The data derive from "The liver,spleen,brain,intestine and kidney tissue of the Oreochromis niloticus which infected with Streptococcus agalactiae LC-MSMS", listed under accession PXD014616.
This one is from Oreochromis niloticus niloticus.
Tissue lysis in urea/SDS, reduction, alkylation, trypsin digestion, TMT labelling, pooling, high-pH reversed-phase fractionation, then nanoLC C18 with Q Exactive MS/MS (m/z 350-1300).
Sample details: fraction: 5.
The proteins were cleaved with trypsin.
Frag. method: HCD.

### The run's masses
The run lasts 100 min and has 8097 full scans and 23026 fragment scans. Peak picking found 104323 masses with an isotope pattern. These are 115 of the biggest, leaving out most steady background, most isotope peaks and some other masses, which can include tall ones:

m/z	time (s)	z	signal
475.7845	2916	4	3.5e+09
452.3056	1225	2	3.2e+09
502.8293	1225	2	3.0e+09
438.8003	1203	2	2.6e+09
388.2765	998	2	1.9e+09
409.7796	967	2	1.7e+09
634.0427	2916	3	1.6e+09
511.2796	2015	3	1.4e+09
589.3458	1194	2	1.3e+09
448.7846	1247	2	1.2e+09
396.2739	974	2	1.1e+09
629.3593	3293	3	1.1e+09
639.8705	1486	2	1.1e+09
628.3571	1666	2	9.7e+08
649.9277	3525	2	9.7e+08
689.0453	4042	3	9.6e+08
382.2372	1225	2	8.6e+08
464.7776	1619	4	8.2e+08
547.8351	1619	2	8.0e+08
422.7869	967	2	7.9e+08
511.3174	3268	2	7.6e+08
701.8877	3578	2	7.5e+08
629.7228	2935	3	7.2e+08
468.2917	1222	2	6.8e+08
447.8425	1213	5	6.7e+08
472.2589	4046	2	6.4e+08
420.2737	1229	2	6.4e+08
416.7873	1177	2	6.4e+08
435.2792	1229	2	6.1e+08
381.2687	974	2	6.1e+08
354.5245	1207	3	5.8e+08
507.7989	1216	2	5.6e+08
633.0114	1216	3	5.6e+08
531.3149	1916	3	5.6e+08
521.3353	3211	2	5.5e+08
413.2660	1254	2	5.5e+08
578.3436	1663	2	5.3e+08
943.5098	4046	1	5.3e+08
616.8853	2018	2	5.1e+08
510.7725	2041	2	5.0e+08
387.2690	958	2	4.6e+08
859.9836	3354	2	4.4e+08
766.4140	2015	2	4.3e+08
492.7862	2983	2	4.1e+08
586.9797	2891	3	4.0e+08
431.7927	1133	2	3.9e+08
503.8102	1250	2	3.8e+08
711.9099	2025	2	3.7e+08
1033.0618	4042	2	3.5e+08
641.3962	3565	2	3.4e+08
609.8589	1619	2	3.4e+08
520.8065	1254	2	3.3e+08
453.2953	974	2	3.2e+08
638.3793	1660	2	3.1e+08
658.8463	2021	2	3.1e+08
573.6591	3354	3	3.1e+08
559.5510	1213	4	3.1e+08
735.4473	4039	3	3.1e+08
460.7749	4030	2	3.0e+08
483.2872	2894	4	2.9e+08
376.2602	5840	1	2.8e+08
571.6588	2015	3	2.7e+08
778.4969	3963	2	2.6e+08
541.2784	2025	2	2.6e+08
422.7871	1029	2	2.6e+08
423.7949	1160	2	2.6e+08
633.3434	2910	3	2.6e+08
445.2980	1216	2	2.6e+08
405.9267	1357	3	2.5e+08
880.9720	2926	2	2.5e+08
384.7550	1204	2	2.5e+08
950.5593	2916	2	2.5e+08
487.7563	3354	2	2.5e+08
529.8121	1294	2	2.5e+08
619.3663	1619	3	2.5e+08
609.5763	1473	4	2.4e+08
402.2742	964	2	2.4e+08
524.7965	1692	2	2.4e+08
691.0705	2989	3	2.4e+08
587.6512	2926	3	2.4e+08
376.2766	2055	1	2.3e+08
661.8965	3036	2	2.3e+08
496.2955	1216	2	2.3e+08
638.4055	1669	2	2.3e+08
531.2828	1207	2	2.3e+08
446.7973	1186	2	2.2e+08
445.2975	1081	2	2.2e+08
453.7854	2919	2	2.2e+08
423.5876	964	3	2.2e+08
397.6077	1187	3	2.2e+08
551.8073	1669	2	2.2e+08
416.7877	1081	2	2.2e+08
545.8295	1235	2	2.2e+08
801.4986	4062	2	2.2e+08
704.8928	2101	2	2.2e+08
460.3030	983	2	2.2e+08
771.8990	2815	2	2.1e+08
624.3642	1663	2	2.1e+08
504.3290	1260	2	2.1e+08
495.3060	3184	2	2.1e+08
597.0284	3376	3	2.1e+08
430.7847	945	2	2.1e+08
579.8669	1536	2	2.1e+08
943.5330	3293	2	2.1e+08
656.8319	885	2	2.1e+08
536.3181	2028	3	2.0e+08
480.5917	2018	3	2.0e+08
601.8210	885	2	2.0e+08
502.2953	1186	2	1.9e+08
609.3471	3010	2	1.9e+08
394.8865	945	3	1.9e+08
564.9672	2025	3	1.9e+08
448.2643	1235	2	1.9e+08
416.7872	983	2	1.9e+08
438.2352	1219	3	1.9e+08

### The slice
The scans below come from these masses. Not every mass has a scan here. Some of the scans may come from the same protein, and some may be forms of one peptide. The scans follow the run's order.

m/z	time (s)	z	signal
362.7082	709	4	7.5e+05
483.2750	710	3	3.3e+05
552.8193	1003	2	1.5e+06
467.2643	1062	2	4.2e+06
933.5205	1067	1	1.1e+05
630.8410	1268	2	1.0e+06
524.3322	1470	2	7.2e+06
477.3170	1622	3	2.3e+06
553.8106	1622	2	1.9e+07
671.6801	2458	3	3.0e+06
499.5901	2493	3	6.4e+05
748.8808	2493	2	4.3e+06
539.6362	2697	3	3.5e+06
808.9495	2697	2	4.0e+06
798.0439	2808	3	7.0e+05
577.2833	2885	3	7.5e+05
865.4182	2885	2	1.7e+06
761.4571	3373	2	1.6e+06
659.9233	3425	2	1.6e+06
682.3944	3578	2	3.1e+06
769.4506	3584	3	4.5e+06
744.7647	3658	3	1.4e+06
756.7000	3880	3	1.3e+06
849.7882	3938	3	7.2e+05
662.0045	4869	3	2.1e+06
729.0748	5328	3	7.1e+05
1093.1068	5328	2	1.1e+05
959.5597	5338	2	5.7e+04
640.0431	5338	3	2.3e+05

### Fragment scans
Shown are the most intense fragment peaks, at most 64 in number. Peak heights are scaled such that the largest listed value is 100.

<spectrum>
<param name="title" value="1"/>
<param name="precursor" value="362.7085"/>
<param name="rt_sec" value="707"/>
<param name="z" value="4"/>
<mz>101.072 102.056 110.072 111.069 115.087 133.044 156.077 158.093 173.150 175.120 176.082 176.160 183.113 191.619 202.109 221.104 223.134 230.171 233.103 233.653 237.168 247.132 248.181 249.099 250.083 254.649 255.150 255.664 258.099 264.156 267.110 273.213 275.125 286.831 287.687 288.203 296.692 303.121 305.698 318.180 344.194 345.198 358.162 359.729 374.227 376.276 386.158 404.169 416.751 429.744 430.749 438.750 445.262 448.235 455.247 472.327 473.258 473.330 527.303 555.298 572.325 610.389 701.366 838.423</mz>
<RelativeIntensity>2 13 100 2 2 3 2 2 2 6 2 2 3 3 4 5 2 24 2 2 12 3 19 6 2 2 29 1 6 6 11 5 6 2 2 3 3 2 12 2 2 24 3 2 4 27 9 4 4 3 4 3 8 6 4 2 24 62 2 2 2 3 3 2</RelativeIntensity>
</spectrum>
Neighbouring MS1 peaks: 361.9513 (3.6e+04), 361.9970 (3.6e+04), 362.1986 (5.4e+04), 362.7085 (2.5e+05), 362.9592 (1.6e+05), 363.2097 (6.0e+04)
Sequence: [+229.1629]-DQVEHHPK[+229.1629]
Assignment confidence: 99%
Protein: Kinesin family member 15 (KIF15, I3KW60)
Peak labels: H immonium 110.07; y2 473.33; y1 376.28; b1 345.20; cleaved tag 230.17; b2 473.26; E immonium 102.06; y2++ 237.17; y3++ 305.70; internal-EH 267.11; internal-EHH-H2O 386.16; a2 445.26; internal-HH 275.13; internal-EH-H2O 249.10; b2-H2O 455.25; internal-EHH 404.17; y4++ 374.23; b4 701.37; y5-H2O++ 429.74; internal-HH-CO 247.13; y5++ 438.75; y3 610.39; b5 838.42; b3 572.33; b3-NH3 555.30; Q immonium 101.07

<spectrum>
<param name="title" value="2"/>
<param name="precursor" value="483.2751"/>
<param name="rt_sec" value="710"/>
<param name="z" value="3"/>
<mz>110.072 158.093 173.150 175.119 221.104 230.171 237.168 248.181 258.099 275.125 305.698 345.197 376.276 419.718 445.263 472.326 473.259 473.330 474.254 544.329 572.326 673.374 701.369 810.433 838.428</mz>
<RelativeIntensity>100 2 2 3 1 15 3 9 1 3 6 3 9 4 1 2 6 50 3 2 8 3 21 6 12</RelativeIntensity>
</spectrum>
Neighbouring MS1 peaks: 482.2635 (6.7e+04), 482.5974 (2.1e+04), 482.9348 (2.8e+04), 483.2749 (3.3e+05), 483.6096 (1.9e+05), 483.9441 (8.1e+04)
The same neutral mass as scan 1, in a different charge state and at about the same time. The peaks in common include scan 1's b2, b3, b4, b5, y1, y2, y2++ and y3++.
Sequence: [+229.1629]-DQVEHHPK[+229.1629]
Assignment confidence: 99%
Protein: Kinesin family member 15 (KIF15, I3KW60)
Peak labels: H immonium 110.07; y2 473.33; b4 701.37; cleaved tag 230.17; b5 838.43; y1 376.28; b3 572.33; y3++ 305.70; b2 473.26; a5 810.43; b5++ 419.72; b1 345.20; y2++ 237.17; a4 673.37; internal-HH 275.13; a3 544.33; a2 445.26

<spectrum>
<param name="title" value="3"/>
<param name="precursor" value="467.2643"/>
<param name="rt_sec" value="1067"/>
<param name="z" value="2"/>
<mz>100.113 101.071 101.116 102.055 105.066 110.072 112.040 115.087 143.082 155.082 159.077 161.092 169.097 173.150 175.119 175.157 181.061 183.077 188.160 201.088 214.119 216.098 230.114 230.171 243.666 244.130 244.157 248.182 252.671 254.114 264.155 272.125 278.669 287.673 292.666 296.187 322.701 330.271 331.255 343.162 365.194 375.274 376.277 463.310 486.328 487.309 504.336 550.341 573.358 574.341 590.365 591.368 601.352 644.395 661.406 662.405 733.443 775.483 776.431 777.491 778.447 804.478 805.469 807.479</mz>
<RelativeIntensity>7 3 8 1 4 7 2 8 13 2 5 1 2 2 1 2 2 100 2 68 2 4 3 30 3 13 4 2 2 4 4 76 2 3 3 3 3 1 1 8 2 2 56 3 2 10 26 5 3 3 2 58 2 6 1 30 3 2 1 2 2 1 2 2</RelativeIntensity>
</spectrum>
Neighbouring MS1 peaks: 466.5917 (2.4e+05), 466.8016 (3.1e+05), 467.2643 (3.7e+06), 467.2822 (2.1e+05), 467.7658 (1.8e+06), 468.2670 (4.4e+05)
Sequence: [+42.0106]-SAAASQK[+229.1629]
Assignment confidence: 99%
Protein: Chromatin target of PRMT1a (CHTOP, I3JVY3)
Peak labels: b2-H2O 183.08; b3 272.13; b2 201.09; y3 591.37; y1 376.28; cleaved tag 230.17; y4 662.41; y2 504.34; a3 244.13; internal-AA 143.08; y2-NH3 487.31; internal-AA-CO 115.09; b4 343.16; y4-H2O 644.40; internal-AS 159.08; b3-H2O 254.11; internal-SQ 216.10; y5 733.44; y3-NH3 574.34; Q immonium 101.07; y3-H2O 573.36; y4-H2O++ 322.70; internal-AAS 230.11; internal-AAA 214.12; y2-H2O 486.33; y6 804.48; a1 102.06

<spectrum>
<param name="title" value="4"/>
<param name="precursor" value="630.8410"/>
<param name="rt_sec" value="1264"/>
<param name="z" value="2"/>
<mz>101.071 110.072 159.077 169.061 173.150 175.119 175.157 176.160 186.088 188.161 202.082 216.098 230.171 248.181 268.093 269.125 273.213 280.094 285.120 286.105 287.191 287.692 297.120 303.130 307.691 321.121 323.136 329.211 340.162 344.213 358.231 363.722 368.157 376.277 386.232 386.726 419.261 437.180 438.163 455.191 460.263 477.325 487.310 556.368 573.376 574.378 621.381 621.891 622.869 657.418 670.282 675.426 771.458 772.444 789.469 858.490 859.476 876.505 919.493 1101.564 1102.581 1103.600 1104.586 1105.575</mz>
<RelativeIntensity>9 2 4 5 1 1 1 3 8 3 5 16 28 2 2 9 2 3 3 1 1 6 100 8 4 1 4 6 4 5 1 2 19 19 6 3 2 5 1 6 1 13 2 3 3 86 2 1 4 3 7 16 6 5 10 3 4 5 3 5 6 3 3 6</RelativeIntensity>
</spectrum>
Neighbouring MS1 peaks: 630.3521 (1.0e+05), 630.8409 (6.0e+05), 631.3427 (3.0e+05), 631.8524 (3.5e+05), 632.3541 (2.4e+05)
Sequence: not identified

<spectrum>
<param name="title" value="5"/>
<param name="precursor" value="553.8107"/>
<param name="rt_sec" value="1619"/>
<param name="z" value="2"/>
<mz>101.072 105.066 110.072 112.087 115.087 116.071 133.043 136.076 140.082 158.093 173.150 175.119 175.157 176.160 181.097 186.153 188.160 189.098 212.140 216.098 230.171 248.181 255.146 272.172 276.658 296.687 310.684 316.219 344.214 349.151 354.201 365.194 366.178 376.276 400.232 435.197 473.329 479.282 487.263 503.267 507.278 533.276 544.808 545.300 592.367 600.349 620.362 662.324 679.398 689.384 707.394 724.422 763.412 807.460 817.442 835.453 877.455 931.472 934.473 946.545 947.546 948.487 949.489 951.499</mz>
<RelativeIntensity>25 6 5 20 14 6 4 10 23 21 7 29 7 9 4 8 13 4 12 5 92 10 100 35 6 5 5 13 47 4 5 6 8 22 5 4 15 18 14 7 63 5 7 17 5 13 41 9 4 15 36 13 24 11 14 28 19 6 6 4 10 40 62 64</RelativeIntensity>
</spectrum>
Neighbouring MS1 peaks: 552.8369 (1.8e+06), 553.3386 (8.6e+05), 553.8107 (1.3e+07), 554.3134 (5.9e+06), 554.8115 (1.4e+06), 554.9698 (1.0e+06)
Sequence: [+229.1629]-NYISQPR
Assignment confidence: 99%
Protein: Vacuolar proton pump subunit B (ATP6V1B2, A0A669BYJ0)
Peak labels: y2-NH3 255.15; cleaved tag 230.17; b2 507.28; b1 344.21; b3 620.36; b4 707.39; y2 272.17; y1 175.12; b5 835.45; Q immonium 101.07; y6 763.41; y1-NH3 158.09; R-NH3 immonium 112.09; a2 479.28; precursor-NH3++ 545.30; b4-H2O 689.38; y4 487.26; b5-H2O 817.44; y5 600.35; a1 316.22; a5 807.46; Y immonium 136.08; precursor-H2O++ 544.81; a3 592.37; internal-SQ 216.10; y3 400.23; a4 679.40

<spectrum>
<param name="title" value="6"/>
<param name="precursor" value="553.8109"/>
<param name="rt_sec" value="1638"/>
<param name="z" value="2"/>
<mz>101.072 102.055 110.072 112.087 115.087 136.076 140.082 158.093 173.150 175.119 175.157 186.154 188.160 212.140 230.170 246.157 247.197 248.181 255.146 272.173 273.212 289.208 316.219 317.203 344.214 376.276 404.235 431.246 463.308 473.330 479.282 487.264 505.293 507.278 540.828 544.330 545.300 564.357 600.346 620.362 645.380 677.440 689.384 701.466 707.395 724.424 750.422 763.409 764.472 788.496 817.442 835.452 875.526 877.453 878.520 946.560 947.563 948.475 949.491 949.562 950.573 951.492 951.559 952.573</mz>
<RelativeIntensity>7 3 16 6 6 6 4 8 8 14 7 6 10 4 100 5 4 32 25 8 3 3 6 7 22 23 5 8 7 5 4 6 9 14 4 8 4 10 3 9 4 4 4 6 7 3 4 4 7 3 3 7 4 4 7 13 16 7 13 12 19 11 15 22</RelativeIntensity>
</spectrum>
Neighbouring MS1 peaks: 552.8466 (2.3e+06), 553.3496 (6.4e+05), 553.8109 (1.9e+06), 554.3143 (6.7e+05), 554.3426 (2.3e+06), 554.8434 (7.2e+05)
The same precursor as scan 5 and at about the same time. Shared peaks include scan 5's b3, b4, b5, y1, y2, y4, y5 and y6.
Sequence: [+229.1629]-NYISQPR
Assignment confidence: 99%
Protein: Vacuolar proton pump subunit B (ATP6V1B2, A0A669BYJ0)
Peak labels: cleaved tag 230.17; y2-NH3 255.15; b1 344.21; y1 175.12; b2 507.28; b3 620.36; y2 272.17; y1-NH3 158.09; b4 707.40; Q immonium 101.07; b5 835.45; a1 316.22; R-NH3 immonium 112.09; Y immonium 136.08; y4 487.26; precursor-NH3++ 545.30; y6 763.41; b4-H2O 689.38; a2 479.28; b5-H2O 817.44; y5 600.35

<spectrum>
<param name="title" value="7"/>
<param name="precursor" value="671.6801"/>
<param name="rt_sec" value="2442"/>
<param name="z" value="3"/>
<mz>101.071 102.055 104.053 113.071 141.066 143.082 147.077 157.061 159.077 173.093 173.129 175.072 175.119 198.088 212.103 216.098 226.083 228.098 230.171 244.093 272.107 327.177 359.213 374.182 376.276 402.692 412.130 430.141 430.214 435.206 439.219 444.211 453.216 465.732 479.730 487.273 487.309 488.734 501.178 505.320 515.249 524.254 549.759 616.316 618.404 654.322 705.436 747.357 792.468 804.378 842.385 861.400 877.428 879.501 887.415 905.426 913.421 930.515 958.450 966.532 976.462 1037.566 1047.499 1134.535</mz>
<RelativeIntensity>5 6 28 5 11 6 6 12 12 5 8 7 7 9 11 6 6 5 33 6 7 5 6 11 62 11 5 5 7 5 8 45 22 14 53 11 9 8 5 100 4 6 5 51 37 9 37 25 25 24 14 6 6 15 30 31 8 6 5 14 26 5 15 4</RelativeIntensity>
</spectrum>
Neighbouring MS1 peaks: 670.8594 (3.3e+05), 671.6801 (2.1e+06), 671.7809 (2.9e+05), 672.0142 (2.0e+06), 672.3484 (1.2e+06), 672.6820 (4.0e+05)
Sequence: [+229.1629]-AGETMEQALM[+15.9949]AVC[+57.0215]K[+229.1629]
Assignment confidence: 50%
Protein: Uridine-cytidine kinase (UCKL1, A0A669CBB8), if the peptide is right
Peak labels: y1 376.28; cleaved tag 230.17; M immonium 104.05; b7 976.46; b8 1047.50; y6 966.53; b3 487.27; E immonium 102.06; b7-H2O 958.45; Q immonium 101.07; y7 1037.57

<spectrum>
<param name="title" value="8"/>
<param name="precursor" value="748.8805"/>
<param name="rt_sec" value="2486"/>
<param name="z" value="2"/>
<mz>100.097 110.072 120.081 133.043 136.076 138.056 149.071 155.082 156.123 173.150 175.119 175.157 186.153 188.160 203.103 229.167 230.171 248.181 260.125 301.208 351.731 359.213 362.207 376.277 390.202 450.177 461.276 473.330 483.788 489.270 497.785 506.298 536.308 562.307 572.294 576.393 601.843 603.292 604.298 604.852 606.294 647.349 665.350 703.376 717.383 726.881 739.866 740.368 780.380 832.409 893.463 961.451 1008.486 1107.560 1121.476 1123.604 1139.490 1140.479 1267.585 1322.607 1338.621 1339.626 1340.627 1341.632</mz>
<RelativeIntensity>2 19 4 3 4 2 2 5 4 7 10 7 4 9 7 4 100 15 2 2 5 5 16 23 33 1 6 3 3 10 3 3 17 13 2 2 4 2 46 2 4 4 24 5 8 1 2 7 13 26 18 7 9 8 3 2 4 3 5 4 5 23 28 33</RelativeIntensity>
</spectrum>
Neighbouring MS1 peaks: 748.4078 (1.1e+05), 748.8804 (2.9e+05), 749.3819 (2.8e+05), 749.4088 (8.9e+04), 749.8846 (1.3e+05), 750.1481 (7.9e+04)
Sequence: [+229.1629]-C[+57.0215]VDIDEC[+57.0215]K[+229.1629]
Assignment confidence: 99%
Protein: Fibulin-1 (FBLN1, A0A669EUS3)
Peak labels: cleaved tag 230.17; b3 604.30; b1 390.20; b5 832.41; y3 665.35; y1 376.28; y5 893.46; y2 536.31; a1 362.21; y4 780.38; b2 489.27; y6 1008.49; b4 717.38; y7 1107.56; b6 961.45; precursor-NH3++ 740.37; a2 461.28; C(cam) immonium 133.04; b7 1121.48

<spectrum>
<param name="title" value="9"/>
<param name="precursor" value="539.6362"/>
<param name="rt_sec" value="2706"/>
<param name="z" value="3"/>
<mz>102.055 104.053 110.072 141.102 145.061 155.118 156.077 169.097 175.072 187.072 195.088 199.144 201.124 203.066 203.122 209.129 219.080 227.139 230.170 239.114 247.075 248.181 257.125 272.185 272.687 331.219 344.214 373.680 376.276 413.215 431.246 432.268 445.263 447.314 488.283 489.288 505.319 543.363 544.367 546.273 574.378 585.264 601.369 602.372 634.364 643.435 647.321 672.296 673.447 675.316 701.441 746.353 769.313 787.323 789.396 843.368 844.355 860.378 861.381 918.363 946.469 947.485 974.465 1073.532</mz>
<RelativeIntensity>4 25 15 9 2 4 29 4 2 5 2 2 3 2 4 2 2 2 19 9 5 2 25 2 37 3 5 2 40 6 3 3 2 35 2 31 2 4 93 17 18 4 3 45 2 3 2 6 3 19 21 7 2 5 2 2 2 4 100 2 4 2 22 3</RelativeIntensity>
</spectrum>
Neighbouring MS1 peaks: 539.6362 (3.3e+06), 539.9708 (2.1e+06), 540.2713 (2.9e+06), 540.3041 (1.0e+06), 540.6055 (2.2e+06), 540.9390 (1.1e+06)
Sequence: [+229.1629]-NSDEADLVPAK[+229.1629]
Assignment confidence: 99%
Protein: Chromobox 1 (cbx1a, A0A669EK46)
Peak labels: b6 861.38; y3 544.37; y1 376.28; y3++ 272.69; y2 447.31; b7 974.47; cleaved tag 230.17; b4 675.32; b3 546.27; internal-PA-CO 141.10; b5 746.35; internal-AD 187.07; b1 344.21; E immonium 102.06; internal-PA 169.10; a7 946.47; y4 643.44; b8 1073.53; b2 431.25; internal-SD-CO 175.07; b6-H2O 843.37; a4 647.32; internal-SD 203.07; b6-NH3 844.36

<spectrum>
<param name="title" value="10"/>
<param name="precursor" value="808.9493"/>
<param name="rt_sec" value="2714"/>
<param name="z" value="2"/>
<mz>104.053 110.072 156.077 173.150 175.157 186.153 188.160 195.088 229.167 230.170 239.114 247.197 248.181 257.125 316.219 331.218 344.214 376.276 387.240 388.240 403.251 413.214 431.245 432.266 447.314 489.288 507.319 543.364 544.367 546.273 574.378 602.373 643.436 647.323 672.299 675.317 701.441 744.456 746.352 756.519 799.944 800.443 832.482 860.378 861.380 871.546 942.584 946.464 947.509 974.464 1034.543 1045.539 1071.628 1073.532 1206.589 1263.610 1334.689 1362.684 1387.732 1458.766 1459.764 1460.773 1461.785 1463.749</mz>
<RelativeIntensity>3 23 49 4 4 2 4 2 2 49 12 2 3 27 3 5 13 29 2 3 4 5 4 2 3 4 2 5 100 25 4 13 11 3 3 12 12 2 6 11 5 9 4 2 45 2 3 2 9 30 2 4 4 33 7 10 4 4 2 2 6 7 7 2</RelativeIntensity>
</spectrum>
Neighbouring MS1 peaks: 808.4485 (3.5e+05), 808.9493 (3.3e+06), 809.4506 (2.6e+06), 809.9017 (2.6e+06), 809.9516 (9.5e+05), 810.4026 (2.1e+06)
Same neutral mass as scan 9, at another charge and at about the same time. Shared peaks include that scan's b5, b6, b7, b8, y1, y2, y3 and y4.
Sequence: [+229.1629]-NSDEADLVPAK[+229.1629]
Assignment confidence: 99%
Protein: Chromobox 1 (cbx1a, A0A669EK46)
Peak labels: y3 544.37; cleaved tag 230.17; b6 861.38; b8 1073.53; b7 974.46; y1 376.28; b3 546.27; b1 344.21; b4 675.32; y4 643.44; y5 756.52; precursor-NH3++ 800.44; b5 746.35; precursor-H2O++ 799.94; b2 431.25; y8 1071.63; a2 403.25; a8 1045.54; y7 942.58; y2 447.31; a1 316.22; a4 647.32; y6 871.55; a7 946.46

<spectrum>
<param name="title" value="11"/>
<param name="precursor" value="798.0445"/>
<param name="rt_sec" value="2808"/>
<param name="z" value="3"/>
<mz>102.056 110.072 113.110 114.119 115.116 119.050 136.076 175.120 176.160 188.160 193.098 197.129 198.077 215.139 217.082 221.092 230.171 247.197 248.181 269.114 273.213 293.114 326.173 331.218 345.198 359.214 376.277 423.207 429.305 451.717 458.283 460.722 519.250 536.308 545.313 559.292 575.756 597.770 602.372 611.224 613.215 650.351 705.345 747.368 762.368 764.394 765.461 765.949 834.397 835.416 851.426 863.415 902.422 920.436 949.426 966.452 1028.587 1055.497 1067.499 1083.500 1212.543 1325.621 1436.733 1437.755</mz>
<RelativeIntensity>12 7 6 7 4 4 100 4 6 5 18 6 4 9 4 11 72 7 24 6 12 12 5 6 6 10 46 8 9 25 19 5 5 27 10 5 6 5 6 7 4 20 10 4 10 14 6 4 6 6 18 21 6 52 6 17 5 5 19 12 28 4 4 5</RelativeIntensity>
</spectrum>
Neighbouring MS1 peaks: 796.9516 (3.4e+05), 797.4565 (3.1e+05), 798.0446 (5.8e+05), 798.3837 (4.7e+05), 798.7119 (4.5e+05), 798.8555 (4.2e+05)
Sequence: [+229.1629]-EVSC[+57.0215]GTGYELTDSNNC[+57.0215]K[+229.1629]
Assignment confidence: 99%
Protein: Fibulin-1 (FBLN1, A0A669EUS3)
Peak labels: Y immonium 136.08; cleaved tag 230.17; b7 920.44; y1 376.28; b9 1212.54; y2 536.31; b6 863.42; y3 650.35; y7 1067.50; b2 458.28; y5 851.43; internal-GY-CO 193.10; y6 966.45; y4 764.39; E immonium 102.06; b8 1083.50; internal-YE 293.11; internal-GY 221.09; b4 705.35; b3 545.31; b1 359.21; b5 762.37; internal-LT 215.14; y5-NH3 834.40; b7-H2O 902.42; internal-LT-H2O 197.13; y6-NH3 949.43; a6 835.42; a1 331.22; internal-TD 217.08; y4-NH3 747.37; b10 1325.62

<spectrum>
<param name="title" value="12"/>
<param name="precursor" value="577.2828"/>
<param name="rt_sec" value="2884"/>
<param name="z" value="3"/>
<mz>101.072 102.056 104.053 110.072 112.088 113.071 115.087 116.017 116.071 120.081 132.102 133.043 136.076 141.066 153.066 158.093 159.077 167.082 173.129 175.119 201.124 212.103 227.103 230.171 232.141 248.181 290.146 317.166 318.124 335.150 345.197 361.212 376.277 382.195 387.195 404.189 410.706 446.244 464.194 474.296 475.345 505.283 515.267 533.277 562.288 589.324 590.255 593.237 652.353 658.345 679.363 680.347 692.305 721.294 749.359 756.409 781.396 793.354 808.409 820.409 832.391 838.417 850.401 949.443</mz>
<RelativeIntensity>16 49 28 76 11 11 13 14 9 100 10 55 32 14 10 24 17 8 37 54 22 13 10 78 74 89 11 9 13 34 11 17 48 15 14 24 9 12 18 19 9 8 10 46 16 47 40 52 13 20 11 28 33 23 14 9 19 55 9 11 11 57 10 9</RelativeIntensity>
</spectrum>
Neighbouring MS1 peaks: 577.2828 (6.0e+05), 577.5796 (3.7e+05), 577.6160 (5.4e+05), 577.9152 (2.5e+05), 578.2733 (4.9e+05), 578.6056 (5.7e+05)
Sequence: [+229.1629]-DTSFTGVTVEEC[+57.0215]R
Assignment confidence: 99%
Protein: Mitochondrial nucleoid factor 1 (LOC100693558, A0A669BPC1)
Peak labels: F immonium 120.08; cleaved tag 230.17; b6 838.42; y6 793.35; C(cam) immonium 133.04; y1 175.12; y4 593.24; E immonium 102.06; b3 533.28; y2 335.15; y5 692.31; b4 680.35; y1-NH3 158.09; b5 781.40; y3 464.19; y2-NH3 318.12; a4 652.35; b2 446.24; b1 345.20; R-NH3 immonium 112.09; b6-H2O 820.41; b3-H2O 515.27; y8 949.44; a3 505.28

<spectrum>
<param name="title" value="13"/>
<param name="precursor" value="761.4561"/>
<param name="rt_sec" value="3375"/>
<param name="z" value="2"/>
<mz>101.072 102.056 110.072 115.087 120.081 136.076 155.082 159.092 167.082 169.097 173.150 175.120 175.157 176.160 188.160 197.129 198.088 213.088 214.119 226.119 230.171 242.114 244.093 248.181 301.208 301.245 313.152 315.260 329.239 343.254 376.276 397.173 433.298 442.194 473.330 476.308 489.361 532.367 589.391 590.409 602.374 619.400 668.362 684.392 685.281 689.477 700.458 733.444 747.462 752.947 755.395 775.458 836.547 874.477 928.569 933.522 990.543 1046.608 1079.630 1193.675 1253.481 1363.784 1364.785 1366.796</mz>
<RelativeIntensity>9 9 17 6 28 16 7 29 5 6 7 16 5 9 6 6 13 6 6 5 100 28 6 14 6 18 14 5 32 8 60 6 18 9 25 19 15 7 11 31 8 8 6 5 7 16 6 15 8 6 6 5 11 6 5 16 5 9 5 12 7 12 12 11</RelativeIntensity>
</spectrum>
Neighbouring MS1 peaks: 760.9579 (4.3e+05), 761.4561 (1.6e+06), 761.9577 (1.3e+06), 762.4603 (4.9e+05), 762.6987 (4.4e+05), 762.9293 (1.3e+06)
Sequence: [+229.1629]-VFLGEQSVGK[+229.1629]
Assignment confidence: 99%
Protein: RAB41, member RAS oncogene family (RAB41, I3J3N9)
Peak labels: cleaved tag 230.17; y1 376.28; b1 329.24; F immonium 120.08; b2 476.31; a1 301.25; y2 433.30; y7 933.52; y9 1193.68; b3 589.39; E immonium 102.06; y8 1046.61; Q immonium 101.07; y4-NH3 602.37; y5 747.46; y4 619.40; y3 532.37; precursor-NH3++ 752.95; b5 775.46; b7 990.54

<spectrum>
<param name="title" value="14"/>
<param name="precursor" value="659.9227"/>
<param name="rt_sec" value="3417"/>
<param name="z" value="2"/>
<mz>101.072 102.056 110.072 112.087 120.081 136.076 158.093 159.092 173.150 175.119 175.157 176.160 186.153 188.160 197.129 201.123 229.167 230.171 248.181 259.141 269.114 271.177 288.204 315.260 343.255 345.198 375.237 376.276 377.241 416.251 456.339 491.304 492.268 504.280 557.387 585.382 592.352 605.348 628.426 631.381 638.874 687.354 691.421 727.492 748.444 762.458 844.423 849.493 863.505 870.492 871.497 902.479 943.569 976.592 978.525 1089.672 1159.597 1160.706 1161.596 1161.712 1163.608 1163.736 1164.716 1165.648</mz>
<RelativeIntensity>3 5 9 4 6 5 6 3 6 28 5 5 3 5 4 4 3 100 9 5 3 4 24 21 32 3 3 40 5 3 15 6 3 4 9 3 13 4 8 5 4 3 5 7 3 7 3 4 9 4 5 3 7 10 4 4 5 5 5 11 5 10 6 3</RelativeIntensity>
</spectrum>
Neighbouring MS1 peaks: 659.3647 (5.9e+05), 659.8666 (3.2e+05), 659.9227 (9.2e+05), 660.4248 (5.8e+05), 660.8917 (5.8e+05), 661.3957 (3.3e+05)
Sequence: [+229.1629]-IITTAVDK[+229.1629]
Assignment confidence: 45%
Also possible: [+229.1629]-IITATVDK[+229.1629] (5%)
Two adjacent residues could be the other way round.
Protein: Uridine-cytidine kinase (UCKL1, A0A669CBB8), if the peptide is right
Peak labels under the best match: cleaved tag 230.17; y1 376.28; b1 343.26; a1 315.26; b2 456.34; y7 976.59; y6 863.51; b3 557.39; b7 943.57; y5 762.46; y2 491.30

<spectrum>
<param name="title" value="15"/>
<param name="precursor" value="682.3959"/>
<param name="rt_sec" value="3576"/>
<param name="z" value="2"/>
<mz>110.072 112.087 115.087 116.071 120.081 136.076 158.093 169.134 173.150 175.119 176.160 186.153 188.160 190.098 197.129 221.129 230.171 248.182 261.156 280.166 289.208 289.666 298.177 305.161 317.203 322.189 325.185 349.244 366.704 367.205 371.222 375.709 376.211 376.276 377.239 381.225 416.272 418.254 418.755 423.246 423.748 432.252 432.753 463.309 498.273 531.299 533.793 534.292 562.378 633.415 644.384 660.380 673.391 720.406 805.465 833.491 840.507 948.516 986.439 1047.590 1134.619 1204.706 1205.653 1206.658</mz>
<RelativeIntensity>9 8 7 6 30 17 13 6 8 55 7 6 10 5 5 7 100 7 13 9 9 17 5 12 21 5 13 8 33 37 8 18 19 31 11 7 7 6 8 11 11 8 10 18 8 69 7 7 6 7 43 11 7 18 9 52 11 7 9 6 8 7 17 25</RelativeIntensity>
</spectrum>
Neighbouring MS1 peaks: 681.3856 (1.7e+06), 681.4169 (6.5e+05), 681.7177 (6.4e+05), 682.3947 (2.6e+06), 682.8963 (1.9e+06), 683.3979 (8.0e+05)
Sequence: [+229.1629]-SVDLPVTTFR
Assignment confidence: 99%
Protein: NADH dehydrogenase [ubiquinone] 1 beta subcomplex subunit 10 (NDUFB10, I3KKS0)
Peak labels: cleaved tag 230.17; b3 531.30; y1 175.12; y7 833.49; b4 644.38; F immonium 120.08; b1 317.20; y6 720.41; y1-NH3 158.09; y2-NH3 305.16; b6 840.51; internal-PVT-H2O 280.17; a1 289.21; R-NH3 immonium 112.09; y8 948.52; precursor-H2O++ 673.39; b2 416.27; y9 1047.59; internal-PVT 298.18; y2 322.19

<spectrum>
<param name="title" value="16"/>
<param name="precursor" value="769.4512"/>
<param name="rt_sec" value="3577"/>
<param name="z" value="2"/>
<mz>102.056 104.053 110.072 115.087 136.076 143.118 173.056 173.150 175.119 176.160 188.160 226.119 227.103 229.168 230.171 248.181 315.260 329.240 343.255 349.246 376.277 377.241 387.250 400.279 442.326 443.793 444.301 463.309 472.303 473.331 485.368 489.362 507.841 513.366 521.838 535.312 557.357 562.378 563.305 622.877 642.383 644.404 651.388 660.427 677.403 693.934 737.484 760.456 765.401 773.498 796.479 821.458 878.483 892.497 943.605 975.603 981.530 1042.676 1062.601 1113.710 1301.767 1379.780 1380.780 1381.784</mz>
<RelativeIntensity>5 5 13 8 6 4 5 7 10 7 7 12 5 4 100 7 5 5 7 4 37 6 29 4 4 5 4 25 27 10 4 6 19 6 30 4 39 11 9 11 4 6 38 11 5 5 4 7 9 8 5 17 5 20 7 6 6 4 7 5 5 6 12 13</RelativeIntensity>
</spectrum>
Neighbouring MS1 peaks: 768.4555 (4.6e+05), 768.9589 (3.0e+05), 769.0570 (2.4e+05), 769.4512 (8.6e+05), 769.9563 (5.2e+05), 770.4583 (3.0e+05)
Sequence: [+229.1629]-FGETTIGNLK[+229.1629]
Assignment confidence: 99%
Protein: Transmembrane protein 63A (tmem63a, A0A669CHI5)
Peak labels: cleaved tag 230.17; y1 376.28; y4 660.43; b3 563.31; b5 765.40; precursor-H2O++ 760.46; y2 489.36; y7 975.60; b1 377.24; E immonium 102.06; b6 878.48; a1 349.25; a3 535.31
Further peaks fit a co-eluting peptide: [+229.1629]-K[+229.1629]ADIGVAMGIAGSDVSK[+229.1629] [z=3] - y2 463.31; y3 562.38; y4 677.40; b3 773.50; y6 821.46; y7 892.50; b5 943.61; b6 1042.68; y9 1062.60; b7 1113.71; b9 1301.77

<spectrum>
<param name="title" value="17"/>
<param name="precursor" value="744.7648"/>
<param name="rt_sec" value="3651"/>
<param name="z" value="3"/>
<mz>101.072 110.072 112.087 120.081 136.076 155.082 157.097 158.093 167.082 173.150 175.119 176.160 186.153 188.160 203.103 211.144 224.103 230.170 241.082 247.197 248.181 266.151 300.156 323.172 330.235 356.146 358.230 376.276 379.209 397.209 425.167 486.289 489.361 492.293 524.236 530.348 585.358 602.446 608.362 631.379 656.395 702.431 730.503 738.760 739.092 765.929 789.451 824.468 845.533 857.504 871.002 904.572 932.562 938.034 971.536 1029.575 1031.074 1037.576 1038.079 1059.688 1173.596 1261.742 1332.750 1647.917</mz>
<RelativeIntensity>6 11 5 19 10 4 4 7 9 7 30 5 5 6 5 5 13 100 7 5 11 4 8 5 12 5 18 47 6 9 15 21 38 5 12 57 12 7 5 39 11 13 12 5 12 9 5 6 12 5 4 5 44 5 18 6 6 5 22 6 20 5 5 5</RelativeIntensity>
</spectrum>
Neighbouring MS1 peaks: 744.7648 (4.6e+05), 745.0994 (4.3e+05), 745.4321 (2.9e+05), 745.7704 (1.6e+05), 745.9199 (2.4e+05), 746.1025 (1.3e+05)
Sequence: [+229.1629]-QQVASLDSDK[+229.1629]PILGFR
Assignment confidence: 99%
Protein: NudC domain-containing protein 1 (NUDCD1, A0A669B8T7)
Peak labels: cleaved tag 230.17; y7++ 530.35; y9++ 631.38; y1 175.12; b2 486.29; b9 1173.60; F immonium 120.08; b1 358.23; b7 971.54; y6 702.43; precursor-NH3+++ 739.09; a1 330.24; b3 585.36; b4 656.40; b10++ 765.93; y1-NH3 158.09; y13++ 824.47; Q immonium 101.07; y7 1059.69; y3 379.21; y15++ 938.03; internal-PI 211.14; precursor-H2O+++ 738.76; y4 492.29; y9 1261.74; y13 1647.92; R-NH3 immonium 112.09; b12++ 871.00

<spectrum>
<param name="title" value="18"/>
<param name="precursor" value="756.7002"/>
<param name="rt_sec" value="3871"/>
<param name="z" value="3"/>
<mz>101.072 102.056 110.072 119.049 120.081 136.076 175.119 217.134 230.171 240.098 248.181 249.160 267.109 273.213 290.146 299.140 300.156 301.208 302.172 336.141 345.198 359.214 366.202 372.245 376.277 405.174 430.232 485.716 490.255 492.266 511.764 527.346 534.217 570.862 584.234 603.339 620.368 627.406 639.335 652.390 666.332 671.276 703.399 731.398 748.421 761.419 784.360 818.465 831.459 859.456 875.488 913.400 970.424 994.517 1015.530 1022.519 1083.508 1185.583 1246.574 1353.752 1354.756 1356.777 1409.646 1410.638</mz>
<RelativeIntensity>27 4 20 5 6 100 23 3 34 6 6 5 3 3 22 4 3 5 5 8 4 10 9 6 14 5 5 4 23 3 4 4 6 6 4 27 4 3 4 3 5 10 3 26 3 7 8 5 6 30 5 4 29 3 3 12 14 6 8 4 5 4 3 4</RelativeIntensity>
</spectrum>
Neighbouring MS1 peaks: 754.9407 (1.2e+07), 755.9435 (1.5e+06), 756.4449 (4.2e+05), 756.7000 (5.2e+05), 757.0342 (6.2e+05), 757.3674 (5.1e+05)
Sequence: [+229.1629]-EMLQQYYIGELHEDDR
Assignment confidence: 99%
Protein: Cytochrome b5 type B (LOC100711554, A0A669EPC8)
Peak labels: Y immonium 136.08; cleaved tag 230.17; b5 859.46; y8 970.42; b3 603.34; Q immonium 101.07; b4 731.40; y1 175.12; b2 490.26; y2 290.15; H immonium 110.07; y9 1083.51; b6 1022.52; y5 671.28; b1 359.21; y10 1246.57; y6 784.36; y5++ 336.14; a5 831.46; y4 534.22; b7 1185.58; y3 405.17; y8++ 485.72; E immonium 102.06; y11 iso1 1410.64; y7 913.40; y11 1409.65; internal-IGE 300.16; internal-HE 267.11; a4 703.40

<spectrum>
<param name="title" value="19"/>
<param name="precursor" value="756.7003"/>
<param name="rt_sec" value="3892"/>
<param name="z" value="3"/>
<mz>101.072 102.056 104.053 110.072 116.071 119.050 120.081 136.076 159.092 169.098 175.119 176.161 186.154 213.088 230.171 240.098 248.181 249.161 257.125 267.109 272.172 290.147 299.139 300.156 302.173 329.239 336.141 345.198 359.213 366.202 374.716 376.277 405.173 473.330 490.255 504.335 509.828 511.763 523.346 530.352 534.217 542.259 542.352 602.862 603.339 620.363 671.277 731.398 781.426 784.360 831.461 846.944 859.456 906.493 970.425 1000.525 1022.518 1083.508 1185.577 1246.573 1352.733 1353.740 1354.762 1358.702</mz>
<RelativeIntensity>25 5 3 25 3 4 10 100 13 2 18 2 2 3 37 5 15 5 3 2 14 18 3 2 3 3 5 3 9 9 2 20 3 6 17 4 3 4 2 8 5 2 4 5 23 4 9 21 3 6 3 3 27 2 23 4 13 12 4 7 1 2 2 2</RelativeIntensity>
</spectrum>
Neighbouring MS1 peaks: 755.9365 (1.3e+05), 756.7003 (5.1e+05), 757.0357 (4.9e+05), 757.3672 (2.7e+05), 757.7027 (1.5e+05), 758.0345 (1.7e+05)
Same precursor as scan 18 and at about the same time. The peaks in common include that scan's y3, y4, y5, y5++, y6, y8, y9 and y10.
Sequence: [+229.1629]-EMLQQYYIGELHEDDR
Assignment confidence: 99%
Protein: Cytochrome b5 type B (LOC100711554, A0A669EPC8)
Peak labels: Y immonium 136.08; cleaved tag 230.17; b5 859.46; H immonium 110.07; Q immonium 101.07; b3 603.34; y8 970.43; b4 731.40; y1 175.12; y2 290.15; b2 490.26; b6 1022.52; y9 1083.51; y5 671.28; b1 359.21; y10 1246.57; y6 784.36; E immonium 102.06; y5++ 336.14; y4 534.22; b7 1185.58; internal-QQ 257.13; y3 405.17; M immonium 104.05; a5 831.46; internal-IGE 300.16; internal-HE 267.11; y9++ 542.26

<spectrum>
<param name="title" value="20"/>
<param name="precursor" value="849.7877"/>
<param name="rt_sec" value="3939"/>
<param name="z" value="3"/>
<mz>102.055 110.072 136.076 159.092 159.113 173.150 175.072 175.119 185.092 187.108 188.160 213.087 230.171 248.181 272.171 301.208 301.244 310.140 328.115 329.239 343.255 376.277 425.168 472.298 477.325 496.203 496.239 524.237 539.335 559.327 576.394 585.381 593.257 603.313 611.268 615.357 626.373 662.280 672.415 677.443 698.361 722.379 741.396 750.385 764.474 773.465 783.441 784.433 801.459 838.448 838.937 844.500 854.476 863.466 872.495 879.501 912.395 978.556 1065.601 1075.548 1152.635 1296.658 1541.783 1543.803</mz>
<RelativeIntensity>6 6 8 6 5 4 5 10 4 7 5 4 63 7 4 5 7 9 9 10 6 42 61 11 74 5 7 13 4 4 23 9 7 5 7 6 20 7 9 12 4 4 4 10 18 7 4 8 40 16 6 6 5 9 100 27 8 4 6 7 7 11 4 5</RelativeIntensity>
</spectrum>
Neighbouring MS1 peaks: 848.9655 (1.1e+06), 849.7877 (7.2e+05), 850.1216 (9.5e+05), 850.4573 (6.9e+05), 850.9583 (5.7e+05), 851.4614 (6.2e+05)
Sequence: [+229.1629]-LEISEAPPDDVSSVDSTVTK[+229.1629]
Assignment confidence: 99%
Protein: MAVS (A0A2I6RN70)
Peak labels: b6 872.50; y2 477.33; cleaved tag 230.17; internal-PPDD 425.17; y1 376.28; b5 801.46; y6 879.50; y3 576.39; y5 764.47; internal-PPDDV 524.24; y4 677.44; b2 472.30; b10 1296.66; b3 585.38; internal-PDD 328.12; internal-PPD 310.14; b4 672.42; y9 1152.64; internal-VS 187.11; a5 773.47; internal-PPDDVS 611.27; b1 343.26; E immonium 102.06; y8 1065.60; a6 844.50; internal-SS 175.07; internal-VS-CO 159.11; internal-PD 213.09; b5-H2O 783.44; internal-PD-CO 185.09

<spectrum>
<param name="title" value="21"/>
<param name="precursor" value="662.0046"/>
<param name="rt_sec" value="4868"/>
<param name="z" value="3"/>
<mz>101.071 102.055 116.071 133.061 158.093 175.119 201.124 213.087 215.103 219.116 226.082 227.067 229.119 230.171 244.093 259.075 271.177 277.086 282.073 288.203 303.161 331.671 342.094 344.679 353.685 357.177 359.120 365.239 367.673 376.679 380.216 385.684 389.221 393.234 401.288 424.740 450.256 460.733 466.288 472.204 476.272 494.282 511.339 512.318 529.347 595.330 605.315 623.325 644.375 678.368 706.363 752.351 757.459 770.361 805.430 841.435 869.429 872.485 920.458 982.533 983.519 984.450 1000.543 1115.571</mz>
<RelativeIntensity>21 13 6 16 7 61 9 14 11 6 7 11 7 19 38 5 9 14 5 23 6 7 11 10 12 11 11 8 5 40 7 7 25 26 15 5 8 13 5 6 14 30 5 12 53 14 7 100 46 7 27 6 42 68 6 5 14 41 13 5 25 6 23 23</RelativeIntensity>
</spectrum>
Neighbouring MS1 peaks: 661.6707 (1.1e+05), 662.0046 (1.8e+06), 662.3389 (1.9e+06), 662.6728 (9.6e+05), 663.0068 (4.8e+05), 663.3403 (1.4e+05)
Sequence: [+229.1629]-YTEM[+15.9949]VDQDLDQLLR
Assignment confidence: 75%
Peak labels: b3 623.33; b4 770.36; y1 175.12; y4 529.35; y5 644.38; y6 757.46; y7 872.49; internal-DQ 244.09; b2 494.28; b4-CH4SO 706.36; b1 393.23; y8-NH3 983.52; y8 1000.54; y2 288.20; y9 1115.57; Q immonium 101.07; cleaved tag 230.17; y3 401.29; b5 869.43; a3 595.33; internal-EM[+15.9949] 277.09; b2-H2O 476.27; E immonium 102.06; b6-CH4SO 920.46; y4-NH3 512.32; internal-DQD 359.12; internal-QDL 357.18; internal-VD 215.10; internal-DL-CO 201.12; y2-NH3 271.18; a1 365.24; y1-NH3 158.09; internal-DL 229.12; b3-H2O 605.32; internal-DQDL 472.20; b6 984.45; b4-H2O 752.35; b5-CH4SO 805.43; y8-H2O 982.53; a5 841.44; a2 466.29; internal-EM[+15.9949]-H2O 259.08; y4-H2O 511.34

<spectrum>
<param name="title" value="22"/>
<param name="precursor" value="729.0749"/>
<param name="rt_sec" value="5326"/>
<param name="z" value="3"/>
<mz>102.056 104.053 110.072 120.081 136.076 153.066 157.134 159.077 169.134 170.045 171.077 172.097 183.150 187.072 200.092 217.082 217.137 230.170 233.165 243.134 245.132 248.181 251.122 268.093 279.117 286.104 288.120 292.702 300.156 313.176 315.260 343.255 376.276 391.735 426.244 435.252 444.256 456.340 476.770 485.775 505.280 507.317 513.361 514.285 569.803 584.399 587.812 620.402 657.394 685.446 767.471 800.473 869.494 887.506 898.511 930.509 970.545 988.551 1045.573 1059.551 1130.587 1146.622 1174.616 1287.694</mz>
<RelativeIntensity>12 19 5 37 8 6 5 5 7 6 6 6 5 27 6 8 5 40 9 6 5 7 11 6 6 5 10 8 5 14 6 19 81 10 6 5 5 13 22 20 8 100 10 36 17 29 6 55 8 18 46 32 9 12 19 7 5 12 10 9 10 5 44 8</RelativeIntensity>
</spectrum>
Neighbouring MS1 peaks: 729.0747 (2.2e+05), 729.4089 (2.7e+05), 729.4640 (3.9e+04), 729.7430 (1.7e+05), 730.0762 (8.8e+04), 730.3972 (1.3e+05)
Sequence: [+229.1629]-IIGATDSTGELMFLMK[+229.1629]
Assignment confidence: 99%
Protein: a variant or close relative of Chromobox 1 (cbx1a, A0A669EK46)
Peak labels: y2 507.32; y1 376.28; y3 620.40; y4 767.47; b10 1174.62; cleaved tag 230.17; F immonium 120.08; b6 800.47; b4 584.40; internal-GE 187.07; M immonium 104.05; y5 898.51; b1 343.26; b5 685.45; b2 456.34; E immonium 102.06; b7 887.51; b8 988.55; internal-MF-CO 251.12; b3 513.36; b9 1045.57; internal-ATD 288.12; b7-H2O 869.49; b11 1287.69; internal-TD 217.08; internal-MF 279.12; a1 315.26; internal-EL 243.13; b8-H2O 970.55; internal-TG 159.08; a10 1146.62; internal-GEL 300.16; internal-LM-CO 217.14; internal-LM 245.13

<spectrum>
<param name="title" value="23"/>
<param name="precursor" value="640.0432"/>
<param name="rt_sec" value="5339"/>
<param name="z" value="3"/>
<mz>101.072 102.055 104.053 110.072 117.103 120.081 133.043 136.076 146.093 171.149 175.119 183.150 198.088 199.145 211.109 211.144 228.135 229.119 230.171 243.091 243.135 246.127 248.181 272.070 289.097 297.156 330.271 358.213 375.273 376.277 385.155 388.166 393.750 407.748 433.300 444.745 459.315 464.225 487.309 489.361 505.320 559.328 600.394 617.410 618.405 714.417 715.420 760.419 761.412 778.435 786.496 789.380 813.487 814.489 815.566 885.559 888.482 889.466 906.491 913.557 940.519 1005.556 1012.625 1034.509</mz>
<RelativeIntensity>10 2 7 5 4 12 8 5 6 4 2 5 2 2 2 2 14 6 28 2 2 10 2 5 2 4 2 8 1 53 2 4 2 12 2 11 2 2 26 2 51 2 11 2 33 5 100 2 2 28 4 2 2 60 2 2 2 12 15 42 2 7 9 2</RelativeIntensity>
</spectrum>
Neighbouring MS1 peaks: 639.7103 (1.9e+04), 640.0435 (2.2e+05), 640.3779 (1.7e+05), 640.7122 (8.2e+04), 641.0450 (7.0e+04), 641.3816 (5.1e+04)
Sequence: [+229.1629]-SGLLDVVVQC[+57.0215]LEK[+229.1629]
Assignment confidence: 99%
Protein: HEAT repeat containing 3 (HEATR3, I3J3Z4)
Peak labels: b5 715.42; b6 814.49; y1 376.28; y2 505.32; b7 913.56; y3 618.41; y4 778.44; cleaved tag 230.17; b3 487.31; y5 906.49; internal-VQ 228.14; y5-NH3 889.47; b4 600.39; y5-H2O++ 444.75; Q immonium 101.07; b8 1012.63; C(cam) immonium 133.04; y6 1005.56; internal-LD 229.12; internal-VV-CO 171.15; internal-VQC[+57.0215] 388.17; a6 786.50; a3 459.32; y5-H2O 888.48; y4-NH3 761.41; internal-VV 199.15; E immonium 102.06; internal-QC[+57.0215] 289.10; a7 885.56; internal-LE 243.14; y4-H2O 760.42

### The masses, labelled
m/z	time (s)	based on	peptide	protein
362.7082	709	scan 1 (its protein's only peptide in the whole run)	[+229.1629]-DQVEHHPK[+229.1629]	KIF15 (rests on one peptide)
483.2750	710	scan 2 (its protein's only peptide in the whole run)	[+229.1629]-DQVEHHPK[+229.1629]	KIF15 (rests on one peptide)
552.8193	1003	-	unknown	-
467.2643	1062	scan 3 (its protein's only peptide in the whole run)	[+42.0106]-SAAASQK[+229.1629]	CHTOP (rests on one peptide)
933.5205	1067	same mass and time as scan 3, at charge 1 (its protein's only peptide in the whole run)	[+42.0106]-SAAASQK[+229.1629]	CHTOP (rests on one peptide)
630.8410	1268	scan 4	unknown	-
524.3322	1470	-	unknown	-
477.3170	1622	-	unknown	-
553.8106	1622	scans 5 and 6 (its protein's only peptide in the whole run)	[+229.1629]-NYISQPR	ATP6V1B2 (rests on one peptide)
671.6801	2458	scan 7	[+229.1629]-AGETMEQALM[+15.9949]AVC[+57.0215]K[+229.1629] (only a guess)	UCKL1, if the peptide is right
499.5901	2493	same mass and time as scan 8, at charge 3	[+229.1629]-C[+57.0215]VDIDEC[+57.0215]K[+229.1629]	FBLN1
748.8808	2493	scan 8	[+229.1629]-C[+57.0215]VDIDEC[+57.0215]K[+229.1629]	FBLN1
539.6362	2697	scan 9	[+229.1629]-NSDEADLVPAK[+229.1629]	cbx1a
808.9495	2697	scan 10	[+229.1629]-NSDEADLVPAK[+229.1629]	cbx1a
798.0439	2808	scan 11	[+229.1629]-EVSC[+57.0215]GTGYELTDSNNC[+57.0215]K[+229.1629]	FBLN1
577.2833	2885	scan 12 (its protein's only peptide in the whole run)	[+229.1629]-DTSFTGVTVEEC[+57.0215]R	Mitochondrial nucleoid factor 1 (A0A669BPC1) (rests on one peptide)
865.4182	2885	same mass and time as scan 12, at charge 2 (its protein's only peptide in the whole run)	[+229.1629]-DTSFTGVTVEEC[+57.0215]R	Mitochondrial nucleoid factor 1 (A0A669BPC1) (rests on one peptide)
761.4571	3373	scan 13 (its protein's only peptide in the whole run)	[+229.1629]-VFLGEQSVGK[+229.1629]	RAB41 (rests on one peptide)
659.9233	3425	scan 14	[+229.1629]-IITTAVDK[+229.1629] (only a guess)	UCKL1, if the peptide is right
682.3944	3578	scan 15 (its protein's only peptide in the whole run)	[+229.1629]-SVDLPVTTFR	NDUFB10 (rests on one peptide)
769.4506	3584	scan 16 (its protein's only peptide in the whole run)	[+229.1629]-FGETTIGNLK[+229.1629]	tmem63a (rests on one peptide)
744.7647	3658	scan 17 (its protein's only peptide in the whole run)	[+229.1629]-QQVASLDSDK[+229.1629]PILGFR	NUDCD1 (rests on one peptide)
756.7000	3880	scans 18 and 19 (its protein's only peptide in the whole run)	[+229.1629]-EMLQQYYIGELHEDDR	Cytochrome b5 type B (A0A669EPC8) (rests on one peptide)
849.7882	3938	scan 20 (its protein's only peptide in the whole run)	[+229.1629]-LEISEAPPDDVSSVDSTVTK[+229.1629]	MAVS (A0A2I6RN70) (rests on one peptide)
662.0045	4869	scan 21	[+229.1629]-YTEM[+15.9949]VDQDLDQLLR (uncertain)	-
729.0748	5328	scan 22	[+229.1629]-IIGATDSTGELMFLMK[+229.1629]	a variant or close relative of cbx1a
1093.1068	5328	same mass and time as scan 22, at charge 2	[+229.1629]-IIGATDSTGELMFLMK[+229.1629]	a variant or close relative of cbx1a
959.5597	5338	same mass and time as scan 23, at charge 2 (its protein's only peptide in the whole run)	[+229.1629]-SGLLDVVVQC[+57.0215]LEK[+229.1629]	HEATR3 (rests on one peptide)
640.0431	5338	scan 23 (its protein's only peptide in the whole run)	[+229.1629]-SGLLDVVVQC[+57.0215]LEK[+229.1629]	HEATR3 (rests on one peptide)

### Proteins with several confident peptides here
- Scans 8 and 11: 2 peptides of Fibulin-1 (FBLN1, A0A669EUS3). These scans cover residues 224-240 and 333-340 of its 685 residues.
- Scans 9, 10 and 22: 2 peptides of Chromobox 1 (cbx1a, A0A669EK46) or of its close relatives.